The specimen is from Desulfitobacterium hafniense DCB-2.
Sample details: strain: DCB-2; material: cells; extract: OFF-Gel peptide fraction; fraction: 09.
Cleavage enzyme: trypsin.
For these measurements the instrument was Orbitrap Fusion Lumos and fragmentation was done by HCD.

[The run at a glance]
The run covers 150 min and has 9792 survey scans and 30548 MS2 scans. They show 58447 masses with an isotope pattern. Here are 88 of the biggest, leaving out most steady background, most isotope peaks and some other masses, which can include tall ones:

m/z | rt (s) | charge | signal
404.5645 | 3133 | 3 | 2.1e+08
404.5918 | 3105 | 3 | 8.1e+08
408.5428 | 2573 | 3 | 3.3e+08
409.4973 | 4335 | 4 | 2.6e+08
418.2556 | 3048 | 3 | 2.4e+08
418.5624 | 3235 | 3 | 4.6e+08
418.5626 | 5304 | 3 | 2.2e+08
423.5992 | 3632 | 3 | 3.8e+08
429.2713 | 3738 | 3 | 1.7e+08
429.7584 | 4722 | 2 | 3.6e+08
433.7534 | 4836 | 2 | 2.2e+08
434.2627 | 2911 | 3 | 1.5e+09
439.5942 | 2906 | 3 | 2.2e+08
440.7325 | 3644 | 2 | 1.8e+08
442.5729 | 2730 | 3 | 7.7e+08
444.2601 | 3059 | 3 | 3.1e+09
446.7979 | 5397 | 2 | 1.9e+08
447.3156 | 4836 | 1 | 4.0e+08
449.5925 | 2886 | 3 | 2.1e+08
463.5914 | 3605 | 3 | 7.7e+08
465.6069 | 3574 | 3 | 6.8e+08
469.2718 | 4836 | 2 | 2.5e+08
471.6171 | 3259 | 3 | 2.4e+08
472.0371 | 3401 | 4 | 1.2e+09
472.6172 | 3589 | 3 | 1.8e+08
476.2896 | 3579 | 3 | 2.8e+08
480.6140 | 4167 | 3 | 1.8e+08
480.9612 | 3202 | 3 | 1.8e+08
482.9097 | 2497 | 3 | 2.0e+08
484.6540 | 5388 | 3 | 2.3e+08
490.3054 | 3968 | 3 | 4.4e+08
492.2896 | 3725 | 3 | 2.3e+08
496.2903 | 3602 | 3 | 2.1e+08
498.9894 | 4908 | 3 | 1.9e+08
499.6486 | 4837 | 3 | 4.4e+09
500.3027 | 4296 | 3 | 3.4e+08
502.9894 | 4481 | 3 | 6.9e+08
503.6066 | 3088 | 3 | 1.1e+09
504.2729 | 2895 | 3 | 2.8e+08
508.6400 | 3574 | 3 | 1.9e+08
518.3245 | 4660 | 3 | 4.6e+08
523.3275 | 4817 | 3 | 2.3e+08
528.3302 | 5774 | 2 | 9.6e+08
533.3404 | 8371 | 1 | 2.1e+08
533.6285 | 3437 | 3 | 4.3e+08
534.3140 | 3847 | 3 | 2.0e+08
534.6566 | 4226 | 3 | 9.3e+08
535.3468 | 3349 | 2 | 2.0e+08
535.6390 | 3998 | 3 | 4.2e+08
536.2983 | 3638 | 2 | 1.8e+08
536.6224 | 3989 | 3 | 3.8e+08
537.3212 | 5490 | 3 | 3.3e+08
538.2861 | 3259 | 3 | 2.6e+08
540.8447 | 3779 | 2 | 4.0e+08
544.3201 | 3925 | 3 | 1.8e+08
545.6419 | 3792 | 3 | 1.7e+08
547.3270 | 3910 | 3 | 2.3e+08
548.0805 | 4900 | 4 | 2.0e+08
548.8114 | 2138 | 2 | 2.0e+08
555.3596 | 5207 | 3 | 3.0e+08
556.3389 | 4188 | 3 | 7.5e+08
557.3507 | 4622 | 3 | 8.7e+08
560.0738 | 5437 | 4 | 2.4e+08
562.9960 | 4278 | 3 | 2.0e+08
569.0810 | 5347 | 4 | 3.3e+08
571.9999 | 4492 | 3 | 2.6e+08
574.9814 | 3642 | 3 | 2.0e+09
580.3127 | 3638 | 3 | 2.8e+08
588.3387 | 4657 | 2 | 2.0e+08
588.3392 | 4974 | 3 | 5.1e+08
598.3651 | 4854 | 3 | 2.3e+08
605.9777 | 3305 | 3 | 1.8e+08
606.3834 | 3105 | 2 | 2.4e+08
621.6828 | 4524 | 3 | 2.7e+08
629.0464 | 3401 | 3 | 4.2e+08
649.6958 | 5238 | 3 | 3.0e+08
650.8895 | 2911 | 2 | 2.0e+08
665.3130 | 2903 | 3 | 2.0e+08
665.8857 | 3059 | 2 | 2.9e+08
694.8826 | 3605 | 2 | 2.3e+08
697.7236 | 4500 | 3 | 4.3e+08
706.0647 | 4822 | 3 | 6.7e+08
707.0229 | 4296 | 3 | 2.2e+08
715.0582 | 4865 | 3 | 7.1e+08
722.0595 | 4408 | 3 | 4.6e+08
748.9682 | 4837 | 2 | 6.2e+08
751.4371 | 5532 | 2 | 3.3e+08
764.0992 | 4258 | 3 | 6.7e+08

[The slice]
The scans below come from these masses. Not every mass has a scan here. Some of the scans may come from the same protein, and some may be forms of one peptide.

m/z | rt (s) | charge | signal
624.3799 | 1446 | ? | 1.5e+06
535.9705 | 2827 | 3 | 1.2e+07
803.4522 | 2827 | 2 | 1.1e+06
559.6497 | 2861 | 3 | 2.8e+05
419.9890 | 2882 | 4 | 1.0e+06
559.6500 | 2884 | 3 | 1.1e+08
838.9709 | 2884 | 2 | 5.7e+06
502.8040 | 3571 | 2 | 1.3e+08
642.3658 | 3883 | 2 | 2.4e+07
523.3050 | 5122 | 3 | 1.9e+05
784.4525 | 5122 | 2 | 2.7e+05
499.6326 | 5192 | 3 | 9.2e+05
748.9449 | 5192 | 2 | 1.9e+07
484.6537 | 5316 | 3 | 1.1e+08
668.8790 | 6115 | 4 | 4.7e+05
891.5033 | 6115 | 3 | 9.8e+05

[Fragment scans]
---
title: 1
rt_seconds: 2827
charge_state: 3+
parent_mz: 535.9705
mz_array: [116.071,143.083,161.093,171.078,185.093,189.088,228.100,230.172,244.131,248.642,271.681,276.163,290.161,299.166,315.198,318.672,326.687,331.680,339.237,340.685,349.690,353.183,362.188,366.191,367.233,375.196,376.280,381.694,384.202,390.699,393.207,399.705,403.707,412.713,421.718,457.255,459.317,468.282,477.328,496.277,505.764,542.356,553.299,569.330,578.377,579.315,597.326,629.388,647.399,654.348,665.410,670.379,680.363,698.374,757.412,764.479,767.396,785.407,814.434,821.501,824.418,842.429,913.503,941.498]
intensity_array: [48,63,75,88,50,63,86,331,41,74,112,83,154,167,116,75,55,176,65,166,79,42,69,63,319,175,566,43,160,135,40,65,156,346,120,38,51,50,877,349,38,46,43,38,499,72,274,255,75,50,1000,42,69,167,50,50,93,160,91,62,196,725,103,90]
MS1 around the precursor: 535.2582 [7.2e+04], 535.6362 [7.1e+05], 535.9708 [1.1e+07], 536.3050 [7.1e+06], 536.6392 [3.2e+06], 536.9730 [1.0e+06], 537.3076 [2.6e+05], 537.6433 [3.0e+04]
Candidates, best first:
* [TMT6plex]-HETTSGVSTTK[TMT6plex] - 0.99
From: Putative cell wall binding repeat 2-containing protein (Dhaf_4483, B8FWI6)
Assignments:
| m/z | ion |
|---|---|
| 376.28 | y1 |
| 477.33 | y2 |
| 578.38 | y3 |
| 665.41 | y4 |
| 764.48 | y5 |
| 821.50 | y6 |
| 367.23 | b1 |
| 496.28 | b2 |
| 248.64 | b2^2 |
| 597.33 | b3 |
| 299.17 | b3^2 |
| 698.37 | b4 |
| 349.69 | b4^2 |
| 785.41 | b5 |
| 393.21 | b5^2 |
| 842.43 | b6 |
| 421.72 | b6^2 |
| 941.50 | b7 |
| 459.32 | y2-H2O |
| 647.40 | y4-H2O |
| 579.32 | b3-H2O |
| 290.16 | b3-H2O^2 |
| 680.36 | b4-H2O |
| 340.69 | b4-H2O^2 |
| 767.40 | b5-H2O |
| 384.20 | b5-H2O^2 |
| 824.42 | b6-H2O |
| 412.71 | b6-H2O^2 |
| 505.76 | b8-H2O^2 |
| 339.24 | a1 |
| 468.28 | a2 |
| 569.33 | a3 |
| 670.38 | a4 |
| 757.41 | a5 |
| 814.43 | a6 |
| 913.50 | a7 |
| 161.09 | internal TS-CO |
| 171.08 | internal TS-H2O |
| 189.09 | internal TS |
| 244.13 | internal SGV |
| 230.17 | cleaved tag |

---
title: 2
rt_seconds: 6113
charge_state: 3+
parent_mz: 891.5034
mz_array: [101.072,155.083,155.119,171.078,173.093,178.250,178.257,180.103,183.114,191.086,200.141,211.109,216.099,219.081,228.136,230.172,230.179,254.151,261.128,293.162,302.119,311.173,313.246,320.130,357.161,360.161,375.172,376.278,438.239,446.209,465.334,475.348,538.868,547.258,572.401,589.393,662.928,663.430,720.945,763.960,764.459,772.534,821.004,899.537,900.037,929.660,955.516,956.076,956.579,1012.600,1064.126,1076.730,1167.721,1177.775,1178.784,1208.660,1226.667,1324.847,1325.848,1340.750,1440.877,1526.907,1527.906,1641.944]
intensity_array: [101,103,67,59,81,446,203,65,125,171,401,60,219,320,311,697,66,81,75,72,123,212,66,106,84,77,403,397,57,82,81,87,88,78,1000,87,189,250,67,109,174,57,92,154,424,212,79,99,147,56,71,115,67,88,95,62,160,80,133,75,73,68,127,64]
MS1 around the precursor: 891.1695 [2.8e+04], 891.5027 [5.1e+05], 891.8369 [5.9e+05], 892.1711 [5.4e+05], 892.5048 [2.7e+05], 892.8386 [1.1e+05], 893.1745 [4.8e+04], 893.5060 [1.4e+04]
Candidates, best first:
* NLM[Oxidation]ATSQIGTLSDFTFK[TMT6plex]PVK[TMT6plex] - 0.99
From: Putative cell wall binding repeat 2-containing protein (Dhaf_4483, B8FWI6)
Assignments:
| m/z | ion |
|---|---|
| 376.28 | y1 |
| 475.35 | y2 |
| 572.40 | y3 |
| 929.66 | y4 |
| 465.33 | y4^2 |
| 1076.73 | y5 |
| 538.87 | y5^2 |
| 1177.78 | y6 |
| 589.39 | y6^2 |
| 1324.85 | y7 |
| 662.93 | y7^2 |
| 1526.91 | y9 |
| 763.96 | y9^2 |
| 899.54 | y12^2 |
| 956.08 | y13^2 |
| 228.14 | b2 |
| 375.17 | b3 |
| 446.21 | b4 |
| 547.26 | b5 |
| 211.11 | b2-NH3 |
| 311.17 | b3-CH4SO |
| 357.16 | b3-H2O |
| 200.14 | a2 |
| 155.08 | internal AT-H2O |
| 173.09 | internal AT |
| 191.09 | internal M[Oxidation]A-CO |
| 216.10 | internal SQ |
| 219.08 | internal M[Oxidation]A |
| 261.13 | internal LM[Oxidation] |
| 302.12 | internal M[Oxidation]AT-H2O |
| 320.13 | internal M[Oxidation]AT |
| 101.07 | imm(Q) |
| 230.17 | cleaved tag |
| 663.43 | y7^2 13C |
| 764.46 | y9^2 13C |
| 956.58 | y13^2 13C |
| 1178.78 | y6 13C |

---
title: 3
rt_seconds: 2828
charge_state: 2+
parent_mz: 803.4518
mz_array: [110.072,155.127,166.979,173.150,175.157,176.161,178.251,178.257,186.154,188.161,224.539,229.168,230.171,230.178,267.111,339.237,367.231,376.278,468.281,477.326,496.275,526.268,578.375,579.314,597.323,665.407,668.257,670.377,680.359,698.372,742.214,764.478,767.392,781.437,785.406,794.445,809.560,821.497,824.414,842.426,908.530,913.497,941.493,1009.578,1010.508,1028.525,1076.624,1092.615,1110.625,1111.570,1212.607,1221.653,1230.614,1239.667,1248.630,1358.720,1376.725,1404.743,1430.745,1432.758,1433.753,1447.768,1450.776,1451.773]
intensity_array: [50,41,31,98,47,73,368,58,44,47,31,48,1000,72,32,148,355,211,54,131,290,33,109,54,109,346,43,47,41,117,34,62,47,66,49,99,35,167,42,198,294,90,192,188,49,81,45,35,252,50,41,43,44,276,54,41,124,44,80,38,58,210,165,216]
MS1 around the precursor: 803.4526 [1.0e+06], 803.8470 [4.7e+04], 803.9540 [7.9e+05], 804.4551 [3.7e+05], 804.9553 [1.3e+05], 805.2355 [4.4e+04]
The same neutral mass as scan 1, in a different charge state and at about the same time. Shared peaks include that scan's b6, b7, y1, y2, y3, y4, y5 and y6.
Candidates, best first:
* [TMT6plex]-HETTSGVSTTK[TMT6plex] - 0.99
From: Putative cell wall binding repeat 2-containing protein (Dhaf_4483, B8FWI6)
Assignments:
| m/z | ion |
|---|---|
| 376.28 | y1 |
| 477.33 | y2 |
| 578.38 | y3 |
| 665.41 | y4 |
| 764.48 | y5 |
| 821.50 | y6 |
| 908.53 | y7 |
| 1009.58 | y8 |
| 1110.63 | y9 |
| 1239.67 | y10 |
| 367.23 | b1 |
| 496.28 | b2 |
| 597.32 | b3 |
| 698.37 | b4 |
| 785.41 | b5 |
| 842.43 | b6 |
| 941.49 | b7 |
| 1028.53 | b8 |
| 1230.61 | b10 |
| 1092.62 | y9-H2O |
| 1221.65 | y10-H2O |
| 579.31 | b3-H2O |
| 680.36 | b4-H2O |
| 767.39 | b5-H2O |
| 824.41 | b6-H2O |
| 1010.51 | b8-H2O |
| 1111.57 | b9-H2O |
| 1212.61 | b10-H2O |
| 339.24 | a1 |
| 468.28 | a2 |
| 670.38 | a4 |
| 913.50 | a7 |
| 794.45 | p-H2O^2 |
| 110.07 | imm(H) |
| 230.17 | cleaved tag |

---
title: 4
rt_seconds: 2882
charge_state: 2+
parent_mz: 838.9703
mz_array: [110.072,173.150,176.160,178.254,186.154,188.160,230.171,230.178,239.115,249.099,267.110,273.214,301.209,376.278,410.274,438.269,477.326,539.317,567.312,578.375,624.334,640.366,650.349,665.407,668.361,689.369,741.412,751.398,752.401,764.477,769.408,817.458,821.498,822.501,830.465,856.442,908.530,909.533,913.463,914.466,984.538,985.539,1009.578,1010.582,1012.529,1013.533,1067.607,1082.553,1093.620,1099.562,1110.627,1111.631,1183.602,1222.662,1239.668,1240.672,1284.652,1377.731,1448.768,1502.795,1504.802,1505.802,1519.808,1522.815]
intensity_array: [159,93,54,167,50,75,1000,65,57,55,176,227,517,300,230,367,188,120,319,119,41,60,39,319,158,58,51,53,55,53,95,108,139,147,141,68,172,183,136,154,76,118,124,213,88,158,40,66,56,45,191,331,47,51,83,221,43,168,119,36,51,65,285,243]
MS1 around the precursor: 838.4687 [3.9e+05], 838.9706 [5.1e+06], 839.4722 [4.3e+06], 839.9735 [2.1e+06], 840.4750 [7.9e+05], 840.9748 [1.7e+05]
Relative to scan 1, this peptide measures about 71.04 Da heavier. Recurring here: that scan's y1, y2, y3, y4, y5 and y6. Shifted by that mass: scan 1's b1 to 438.27 (b2 here), b2 to 567.31 (b3 here), b3 to 668.36 (b4 here), b4 to 769.41 (b5 here), b5 to 856.44 (b6 here).
Candidates, best first:
* [TMT6plex]-AHETTSGVSTTK[TMT6plex] - 0.99
From: Putative cell wall binding repeat 2-containing protein (Dhaf_4483, B8FWI6)
Assignments:
| m/z | ion |
|---|---|
| 376.28 | y1 |
| 477.33 | y2 |
| 578.38 | y3 |
| 665.41 | y4 |
| 764.48 | y5 |
| 821.50 | y6 |
| 908.53 | y7 |
| 1009.58 | y8 |
| 1110.63 | y9 |
| 1239.67 | y10 |
| 301.21 | b1 |
| 438.27 | b2 |
| 567.31 | b3 |
| 668.36 | b4 |
| 769.41 | b5 |
| 856.44 | b6 |
| 913.46 | b7 |
| 1012.53 | b8 |
| 1099.56 | b9 |
| 650.35 | b4-H2O |
| 751.40 | b5-H2O |
| 273.21 | a1 |
| 410.27 | a2 |
| 539.32 | a3 |
| 640.37 | a4 |
| 741.41 | a5 |
| 984.54 | a8 |
| 239.12 | internal HE-CO |
| 249.10 | internal HE-H2O |
| 267.11 | internal HE |
| 110.07 | imm(H) |
| 230.17 | cleaved tag |
| 822.50 | y6 13C |
| 909.53 | y7 13C |
| 914.47 | b7 13C |

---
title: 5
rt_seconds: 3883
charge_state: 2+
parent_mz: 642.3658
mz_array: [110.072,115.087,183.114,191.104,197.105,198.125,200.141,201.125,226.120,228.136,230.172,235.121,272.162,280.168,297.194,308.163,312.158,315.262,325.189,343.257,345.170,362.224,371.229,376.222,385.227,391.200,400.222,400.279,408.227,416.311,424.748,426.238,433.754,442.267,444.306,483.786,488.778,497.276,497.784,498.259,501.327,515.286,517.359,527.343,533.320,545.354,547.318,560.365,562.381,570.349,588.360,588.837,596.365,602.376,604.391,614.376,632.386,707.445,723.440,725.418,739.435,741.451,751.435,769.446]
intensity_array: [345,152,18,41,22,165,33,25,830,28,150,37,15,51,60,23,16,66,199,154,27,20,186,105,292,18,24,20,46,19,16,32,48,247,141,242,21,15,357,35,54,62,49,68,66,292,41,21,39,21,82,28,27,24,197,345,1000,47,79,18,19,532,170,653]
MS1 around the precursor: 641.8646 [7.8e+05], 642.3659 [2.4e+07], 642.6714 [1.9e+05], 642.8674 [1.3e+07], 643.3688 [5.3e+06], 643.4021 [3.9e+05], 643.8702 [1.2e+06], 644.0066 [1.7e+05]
Candidates, best first:
* [TMT6plex]-LTTSHPQVTA - 0.99
From: Putative cell wall binding repeat 2-containing protein (Dhaf_4483, B8FWI6)
Assignments:
| m/z | ion |
|---|---|
| 191.10 | y2 |
| 515.29 | y5 |
| 343.26 | b1 |
| 444.31 | b2 |
| 545.35 | b3 |
| 632.39 | b4 |
| 769.45 | b5 |
| 385.23 | b5^2 |
| 433.75 | b6^2 |
| 497.78 | b7^2 |
| 547.32 | b8^2 |
| 272.16 | y3-H2O |
| 400.22 | y4-H2O |
| 497.28 | y5-H2O |
| 498.26 | y5-NH3 |
| 527.34 | b3-H2O |
| 614.38 | b4-H2O |
| 751.44 | b5-H2O |
| 376.22 | b5-H2O^2 |
| 424.75 | b6-H2O^2 |
| 488.78 | b7-H2O^2 |
| 588.84 | b9-H2O^2 |
| 315.26 | a1 |
| 416.31 | a2 |
| 517.36 | a3 |
| 604.39 | a4 |
| 741.45 | a5 |
| 183.11 | internal VT-H2O |
| 198.13 | internal PQ-CO |
| 200.14 | internal QV-CO |
| 201.13 | internal VT |
| 226.12 | internal PQ |
| 228.14 | internal QV |
| 235.12 | internal HP |
| 325.19 | internal PQV |
| 426.24 | internal PQVT |
| 110.07 | imm(H) |
| 230.17 | cleaved tag |

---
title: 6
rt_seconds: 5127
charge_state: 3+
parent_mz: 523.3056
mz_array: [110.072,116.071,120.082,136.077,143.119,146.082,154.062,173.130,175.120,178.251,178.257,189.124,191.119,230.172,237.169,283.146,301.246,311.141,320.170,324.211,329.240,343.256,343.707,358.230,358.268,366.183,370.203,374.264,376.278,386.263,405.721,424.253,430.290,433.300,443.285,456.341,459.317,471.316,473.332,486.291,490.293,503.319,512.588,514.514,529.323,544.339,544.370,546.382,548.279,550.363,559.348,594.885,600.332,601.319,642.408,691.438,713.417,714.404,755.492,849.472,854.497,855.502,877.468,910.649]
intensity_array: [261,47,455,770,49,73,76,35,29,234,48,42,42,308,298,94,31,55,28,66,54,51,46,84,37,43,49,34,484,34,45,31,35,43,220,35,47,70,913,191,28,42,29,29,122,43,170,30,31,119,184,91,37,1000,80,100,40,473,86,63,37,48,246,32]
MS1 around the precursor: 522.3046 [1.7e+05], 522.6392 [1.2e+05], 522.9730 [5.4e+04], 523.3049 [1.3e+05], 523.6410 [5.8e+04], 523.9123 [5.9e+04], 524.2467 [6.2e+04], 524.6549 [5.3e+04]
Candidates, best first:
* [TMT6plex]-GAQN[Deamidated]IYFAPK[TMT6plex] - 0.98
From: Putative cell wall binding repeat 2-containing protein (Dhaf_4483, B8FWI6)
Assignments:
| m/z | ion |
|---|---|
| 376.28 | y1 |
| 473.33 | y2 |
| 237.17 | y2^2 |
| 544.37 | y3 |
| 691.44 | y4 |
| 854.50 | y5 |
| 358.23 | b2 |
| 486.29 | b3 |
| 601.32 | b4 |
| 714.40 | b5 |
| 877.47 | b6 |
| 358.27 | y1-H2O |
| 849.47 | a6 |
| 283.15 | internal YF-CO |
| 311.14 | internal YF |
| 120.08 | imm(F) |
| 136.08 | imm(Y) |
| 230.17 | cleaved tag |

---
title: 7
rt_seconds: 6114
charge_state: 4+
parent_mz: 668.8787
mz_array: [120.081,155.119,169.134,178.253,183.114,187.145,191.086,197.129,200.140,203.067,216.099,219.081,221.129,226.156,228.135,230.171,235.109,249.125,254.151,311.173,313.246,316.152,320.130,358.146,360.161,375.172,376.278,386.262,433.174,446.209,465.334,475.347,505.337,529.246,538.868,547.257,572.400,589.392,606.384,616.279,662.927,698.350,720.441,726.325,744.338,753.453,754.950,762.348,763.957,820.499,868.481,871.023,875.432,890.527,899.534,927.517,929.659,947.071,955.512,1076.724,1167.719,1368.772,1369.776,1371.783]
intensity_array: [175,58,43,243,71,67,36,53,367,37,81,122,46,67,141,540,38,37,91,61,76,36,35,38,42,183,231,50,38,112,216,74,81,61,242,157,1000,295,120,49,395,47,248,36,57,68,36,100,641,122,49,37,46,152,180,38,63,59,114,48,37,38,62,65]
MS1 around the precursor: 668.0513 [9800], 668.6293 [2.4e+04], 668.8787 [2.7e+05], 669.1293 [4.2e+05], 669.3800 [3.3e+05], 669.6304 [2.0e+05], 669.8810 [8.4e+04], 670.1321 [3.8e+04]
The same neutral mass as scan 2, in a different charge state and at about the same time. The peaks in common include scan 2's y4, y4^2, y5, y5^2, y6^2, y7^2, y9^2 and y12^2.
Candidates, best first:
* NLM[Oxidation]ATSQIGTLSDFTFK[TMT6plex]PVK[TMT6plex] - 0.99
From: Putative cell wall binding repeat 2-containing protein (Dhaf_4483, B8FWI6)
Assignments:
| m/z | ion |
|---|---|
| 376.28 | y1 |
| 475.35 | y2 |
| 572.40 | y3 |
| 929.66 | y4 |
| 465.33 | y4^2 |
| 1076.72 | y5 |
| 538.87 | y5^2 |
| 589.39 | y6^2 |
| 662.93 | y7^2 |
| 720.44 | y8^2 |
| 763.96 | y9^2 |
| 820.50 | y10^2 |
| 871.02 | y11^2 |
| 899.53 | y12^2 |
| 228.14 | b2 |
| 375.17 | b3 |
| 446.21 | b4 |
| 547.26 | b5 |
| 762.35 | b7 |
| 875.43 | b8 |
| 754.95 | y9-H2O^2 |
| 890.53 | y12-H2O^2 |
| 947.07 | y13-H2O^2 |
| 311.17 | b3-CH4SO |
| 358.15 | b3-NH3 |
| 529.25 | b5-H2O |
| 616.28 | b6-H2O |
| 698.35 | b7-CH4SO |
| 744.34 | b7-H2O |
| 200.14 | a2 |
| 169.13 | internal PV-CO |
| 191.09 | internal M[Oxidation]A-CO |
| 197.13 | internal PV |
| 203.07 | internal SD |
| 216.10 | internal SQ |
| 219.08 | internal M[Oxidation]A |
| 221.13 | internal FT-CO |
| 249.13 | internal FT |
| 316.15 | internal LSD |
| 320.13 | internal M[Oxidation]AT |
| 505.34 | internal FK[TMT6plex] |
| 606.38 | internal TFK[TMT6plex] |
| 753.45 | internal FTFK[TMT6plex] |
| 120.08 | imm(F) |
| 230.17 | cleaved tag |

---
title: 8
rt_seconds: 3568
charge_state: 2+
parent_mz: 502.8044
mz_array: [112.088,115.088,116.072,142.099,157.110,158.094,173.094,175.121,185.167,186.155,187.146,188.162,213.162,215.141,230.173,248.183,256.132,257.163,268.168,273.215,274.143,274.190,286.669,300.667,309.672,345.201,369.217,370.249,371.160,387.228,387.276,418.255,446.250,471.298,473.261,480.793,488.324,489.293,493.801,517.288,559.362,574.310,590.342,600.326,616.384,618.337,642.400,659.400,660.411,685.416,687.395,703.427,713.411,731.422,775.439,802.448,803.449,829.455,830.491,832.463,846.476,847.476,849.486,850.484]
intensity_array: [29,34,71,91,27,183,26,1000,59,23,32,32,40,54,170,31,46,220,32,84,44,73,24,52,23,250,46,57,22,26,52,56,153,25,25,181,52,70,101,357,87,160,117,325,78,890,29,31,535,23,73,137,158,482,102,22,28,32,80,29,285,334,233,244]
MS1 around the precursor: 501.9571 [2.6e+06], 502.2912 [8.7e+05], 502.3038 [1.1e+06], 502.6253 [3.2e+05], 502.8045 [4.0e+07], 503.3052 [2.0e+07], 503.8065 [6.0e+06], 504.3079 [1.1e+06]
Candidates, best first:
* [TMT6plex]-DTATLVR - 0.99
From: Putative cell wall binding repeat 2-containing protein (Dhaf_4483, B8FWI6)
Assignments:
| m/z | ion |
|---|---|
| 175.12 | y1 |
| 274.19 | y2 |
| 387.28 | y3 |
| 488.32 | y4 |
| 559.36 | y5 |
| 660.41 | y6 |
| 345.20 | b1 |
| 446.25 | b2 |
| 517.29 | b3 |
| 618.34 | b4 |
| 731.42 | b5 |
| 830.49 | b6 |
| 157.11 | y1-H2O |
| 158.09 | y1-NH3 |
| 257.16 | y2-NH3 |
| 370.25 | y3-NH3 |
| 471.30 | y4-NH3 |
| 642.40 | y6-H2O |
| 600.33 | b4-H2O |
| 713.41 | b5-H2O |
| 418.26 | a2 |
| 489.29 | a3 |
| 590.34 | a4 |
| 703.43 | a5 |
| 493.80 | p-H2O^2 |
| 173.09 | internal TA |
| 185.17 | internal LV-CO |
| 187.15 | internal TL-CO |
| 213.16 | internal LV |
| 215.14 | internal TL |
| 256.13 | internal TAT-H2O |
| 274.14 | internal TAT |
| 387.23 | internal TATL |
| 112.09 | imm(R-NH3) |
| 230.17 | cleaved tag |

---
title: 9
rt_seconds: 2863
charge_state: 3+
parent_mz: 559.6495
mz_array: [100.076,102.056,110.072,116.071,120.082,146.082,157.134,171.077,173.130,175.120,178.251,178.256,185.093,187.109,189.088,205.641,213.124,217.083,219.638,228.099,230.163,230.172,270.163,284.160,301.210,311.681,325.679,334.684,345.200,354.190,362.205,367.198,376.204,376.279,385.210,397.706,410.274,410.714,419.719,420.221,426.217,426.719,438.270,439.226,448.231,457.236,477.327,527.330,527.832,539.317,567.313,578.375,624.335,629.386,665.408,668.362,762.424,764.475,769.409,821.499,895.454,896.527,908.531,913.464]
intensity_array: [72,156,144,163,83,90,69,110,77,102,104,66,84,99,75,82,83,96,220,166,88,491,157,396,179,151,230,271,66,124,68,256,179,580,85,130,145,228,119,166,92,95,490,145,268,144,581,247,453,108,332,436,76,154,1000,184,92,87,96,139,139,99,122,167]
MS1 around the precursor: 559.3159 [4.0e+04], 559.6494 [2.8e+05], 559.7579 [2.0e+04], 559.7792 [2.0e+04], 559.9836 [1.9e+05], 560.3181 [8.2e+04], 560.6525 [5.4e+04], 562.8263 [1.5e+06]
The same neutral mass as scan 4, in a different charge state and at about the same time. Recurring here: that scan's b7, y1, y2, y3, y4, y5, y6 and y7.
Candidates, best first:
* [TMT6plex]-AHETTSGVSTTK[TMT6plex] - 0.99
From: Putative cell wall binding repeat 2-containing protein (Dhaf_4483, B8FWI6)
Assignments:
| m/z | ion |
|---|---|
| 376.28 | y1 |
| 477.33 | y2 |
| 578.38 | y3 |
| 665.41 | y4 |
| 764.48 | y5 |
| 821.50 | y6 |
| 908.53 | y7 |
| 301.21 | b1 |
| 438.27 | b2 |
| 219.64 | b2^2 |
| 567.31 | b3 |
| 284.16 | b3^2 |
| 668.36 | b4 |
| 334.68 | b4^2 |
| 769.41 | b5 |
| 385.21 | b5^2 |
| 913.46 | b7 |
| 457.24 | b7^2 |
| 230.16 | y2-H2O^2 |
| 325.68 | b4-H2O^2 |
| 376.20 | b5-H2O^2 |
| 419.72 | b6-H2O^2 |
| 895.45 | b7-H2O |
| 448.23 | b7-H2O^2 |
| 410.27 | a2 |
| 539.32 | a3 |
| 171.08 | internal TS-H2O |
| 187.11 | internal VS |
| 189.09 | internal TS |
| 102.06 | imm(E) |
| 110.07 | imm(H) |
| 230.17 | cleaved tag |

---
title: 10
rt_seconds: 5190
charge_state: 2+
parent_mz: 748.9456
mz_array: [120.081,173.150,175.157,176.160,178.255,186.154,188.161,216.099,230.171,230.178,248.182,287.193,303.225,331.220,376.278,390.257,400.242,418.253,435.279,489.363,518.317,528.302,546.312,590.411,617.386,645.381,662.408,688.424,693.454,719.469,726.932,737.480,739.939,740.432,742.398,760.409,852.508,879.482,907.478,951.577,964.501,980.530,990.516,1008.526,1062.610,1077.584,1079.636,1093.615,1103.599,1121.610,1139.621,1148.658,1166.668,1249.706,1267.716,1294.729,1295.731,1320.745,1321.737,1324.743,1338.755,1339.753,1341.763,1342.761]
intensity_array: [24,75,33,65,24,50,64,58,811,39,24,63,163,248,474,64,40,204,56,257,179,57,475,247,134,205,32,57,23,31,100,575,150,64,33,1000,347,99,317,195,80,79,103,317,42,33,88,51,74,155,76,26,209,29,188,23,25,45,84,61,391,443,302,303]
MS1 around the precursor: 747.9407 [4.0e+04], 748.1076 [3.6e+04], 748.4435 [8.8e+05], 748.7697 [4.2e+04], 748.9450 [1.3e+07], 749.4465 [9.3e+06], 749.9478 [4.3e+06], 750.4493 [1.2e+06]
Candidates, best first:
* [TMT6plex]-TSQVDFTLK[TMT6plex] - 0.99
From: Putative cell wall binding repeat 2-containing protein (Dhaf_4483, B8FWI6)
Assignments:
| m/z | ion |
|---|---|
| 376.28 | y1 |
| 489.36 | y2 |
| 590.41 | y3 |
| 737.48 | y4 |
| 852.51 | y5 |
| 951.58 | y6 |
| 1079.64 | y7 |
| 1166.67 | y8 |
| 331.22 | b1 |
| 418.25 | b2 |
| 546.31 | b3 |
| 645.38 | b4 |
| 760.41 | b5 |
| 907.48 | b6 |
| 1008.53 | b7 |
| 1121.61 | b8 |
| 719.47 | y4-H2O |
| 1062.61 | y7-NH3 |
| 1148.66 | y8-H2O |
| 400.24 | b2-H2O |
| 528.30 | b3-H2O |
| 742.40 | b5-H2O |
| 990.52 | b7-H2O |
| 1103.60 | b8-H2O |
| 303.23 | a1 |
| 390.26 | a2 |
| 518.32 | a3 |
| 617.39 | a4 |
| 879.48 | a6 |
| 980.53 | a7 |
| 1093.62 | a8 |
| 739.94 | p-H2O^2 |
| 740.43 | p-NH3^2 |
| 216.10 | internal SQ |
| 120.08 | imm(F) |
| 230.17 | cleaved tag |

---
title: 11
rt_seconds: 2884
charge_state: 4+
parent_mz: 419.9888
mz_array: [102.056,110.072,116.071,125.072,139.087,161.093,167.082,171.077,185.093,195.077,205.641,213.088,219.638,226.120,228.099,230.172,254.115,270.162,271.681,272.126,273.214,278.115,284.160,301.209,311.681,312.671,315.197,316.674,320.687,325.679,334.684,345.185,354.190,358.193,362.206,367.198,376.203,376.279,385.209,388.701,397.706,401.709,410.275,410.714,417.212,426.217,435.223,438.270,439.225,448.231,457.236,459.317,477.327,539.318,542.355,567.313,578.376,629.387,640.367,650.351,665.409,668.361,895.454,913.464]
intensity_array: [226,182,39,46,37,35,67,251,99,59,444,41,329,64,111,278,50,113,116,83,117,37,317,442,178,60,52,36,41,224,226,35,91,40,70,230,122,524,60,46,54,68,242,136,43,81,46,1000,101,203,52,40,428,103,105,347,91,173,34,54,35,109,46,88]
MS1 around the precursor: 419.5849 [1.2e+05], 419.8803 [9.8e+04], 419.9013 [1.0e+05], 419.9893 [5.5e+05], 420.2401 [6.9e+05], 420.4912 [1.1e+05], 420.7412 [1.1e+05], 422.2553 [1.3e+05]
The same neutral mass as scan 4, in a different charge state and at about the same time. Recurring here: that scan's b2, b3, b4, b7, y1, y2, y3 and y4.
Candidates, best first:
* [TMT6plex]-AHETTSGVSTTK[TMT6plex] - 0.99
From: Putative cell wall binding repeat 2-containing protein (Dhaf_4483, B8FWI6)
Assignments:
| m/z | ion |
|---|---|
| 376.28 | y1 |
| 477.33 | y2 |
| 578.38 | y3 |
| 665.41 | y4 |
| 301.21 | b1 |
| 438.27 | b2 |
| 219.64 | b2^2 |
| 567.31 | b3 |
| 284.16 | b3^2 |
| 668.36 | b4 |
| 334.68 | b4^2 |
| 385.21 | b5^2 |
| 913.46 | b7 |
| 457.24 | b7^2 |
| 459.32 | y2-H2O |
| 650.35 | b4-H2O |
| 325.68 | b4-H2O^2 |
| 376.20 | b5-H2O^2 |
| 895.45 | b7-H2O |
| 448.23 | b7-H2O^2 |
| 273.21 | a1 |
| 410.28 | a2 |
| 539.32 | a3 |
| 640.37 | a4 |
| 102.06 | imm(E) |
| 110.07 | imm(H) |
| 230.17 | cleaved tag |

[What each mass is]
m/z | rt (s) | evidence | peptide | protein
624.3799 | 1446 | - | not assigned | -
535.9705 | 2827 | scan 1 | [TMT6plex]-HETTSGVSTTK[TMT6plex] | Putative cell wall binding repeat 2-containing protein (B8FWI6)
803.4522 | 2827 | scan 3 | [TMT6plex]-HETTSGVSTTK[TMT6plex] | Putative cell wall binding repeat 2-containing protein (B8FWI6)
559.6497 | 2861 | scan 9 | [TMT6plex]-AHETTSGVSTTK[TMT6plex] | Putative cell wall binding repeat 2-containing protein (B8FWI6)
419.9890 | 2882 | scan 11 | [TMT6plex]-AHETTSGVSTTK[TMT6plex] | Putative cell wall binding repeat 2-containing protein (B8FWI6)
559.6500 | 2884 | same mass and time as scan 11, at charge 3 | [TMT6plex]-AHETTSGVSTTK[TMT6plex] | Putative cell wall binding repeat 2-containing protein (B8FWI6)
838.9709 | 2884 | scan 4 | [TMT6plex]-AHETTSGVSTTK[TMT6plex] | Putative cell wall binding repeat 2-containing protein (B8FWI6)
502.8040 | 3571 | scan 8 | [TMT6plex]-DTATLVR | Putative cell wall binding repeat 2-containing protein (B8FWI6)
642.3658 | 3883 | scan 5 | [TMT6plex]-LTTSHPQVTA | Putative cell wall binding repeat 2-containing protein (B8FWI6)
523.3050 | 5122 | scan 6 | [TMT6plex]-GAQN[Deamidated]IYFAPK[TMT6plex] | Putative cell wall binding repeat 2-containing protein (B8FWI6)
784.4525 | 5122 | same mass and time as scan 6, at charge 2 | [TMT6plex]-GAQN[Deamidated]IYFAPK[TMT6plex] | Putative cell wall binding repeat 2-containing protein (B8FWI6)
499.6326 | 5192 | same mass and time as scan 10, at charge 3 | [TMT6plex]-TSQVDFTLK[TMT6plex] | Putative cell wall binding repeat 2-containing protein (B8FWI6)
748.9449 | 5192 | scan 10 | [TMT6plex]-TSQVDFTLK[TMT6plex] | Putative cell wall binding repeat 2-containing protein (B8FWI6)
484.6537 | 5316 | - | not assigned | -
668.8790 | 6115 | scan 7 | NLM[Oxidation]ATSQIGTLSDFTFK[TMT6plex]PVK[TMT6plex] | Putative cell wall binding repeat 2-containing protein (B8FWI6)
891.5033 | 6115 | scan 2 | NLM[Oxidation]ATSQIGTLSDFTFK[TMT6plex]PVK[TMT6plex] | Putative cell wall binding repeat 2-containing protein (B8FWI6)

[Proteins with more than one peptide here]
- Scans 1, 2, 3, 4, 5, 6, 7, 8, 9, 10 and 11: 7 peptides of Putative cell wall binding repeat 2-containing protein (Dhaf_4483, B8FWI6). These scans cover residues 482-513, 564-573, 613-621, 673-679 and 1063-1072 of its 1135 residues.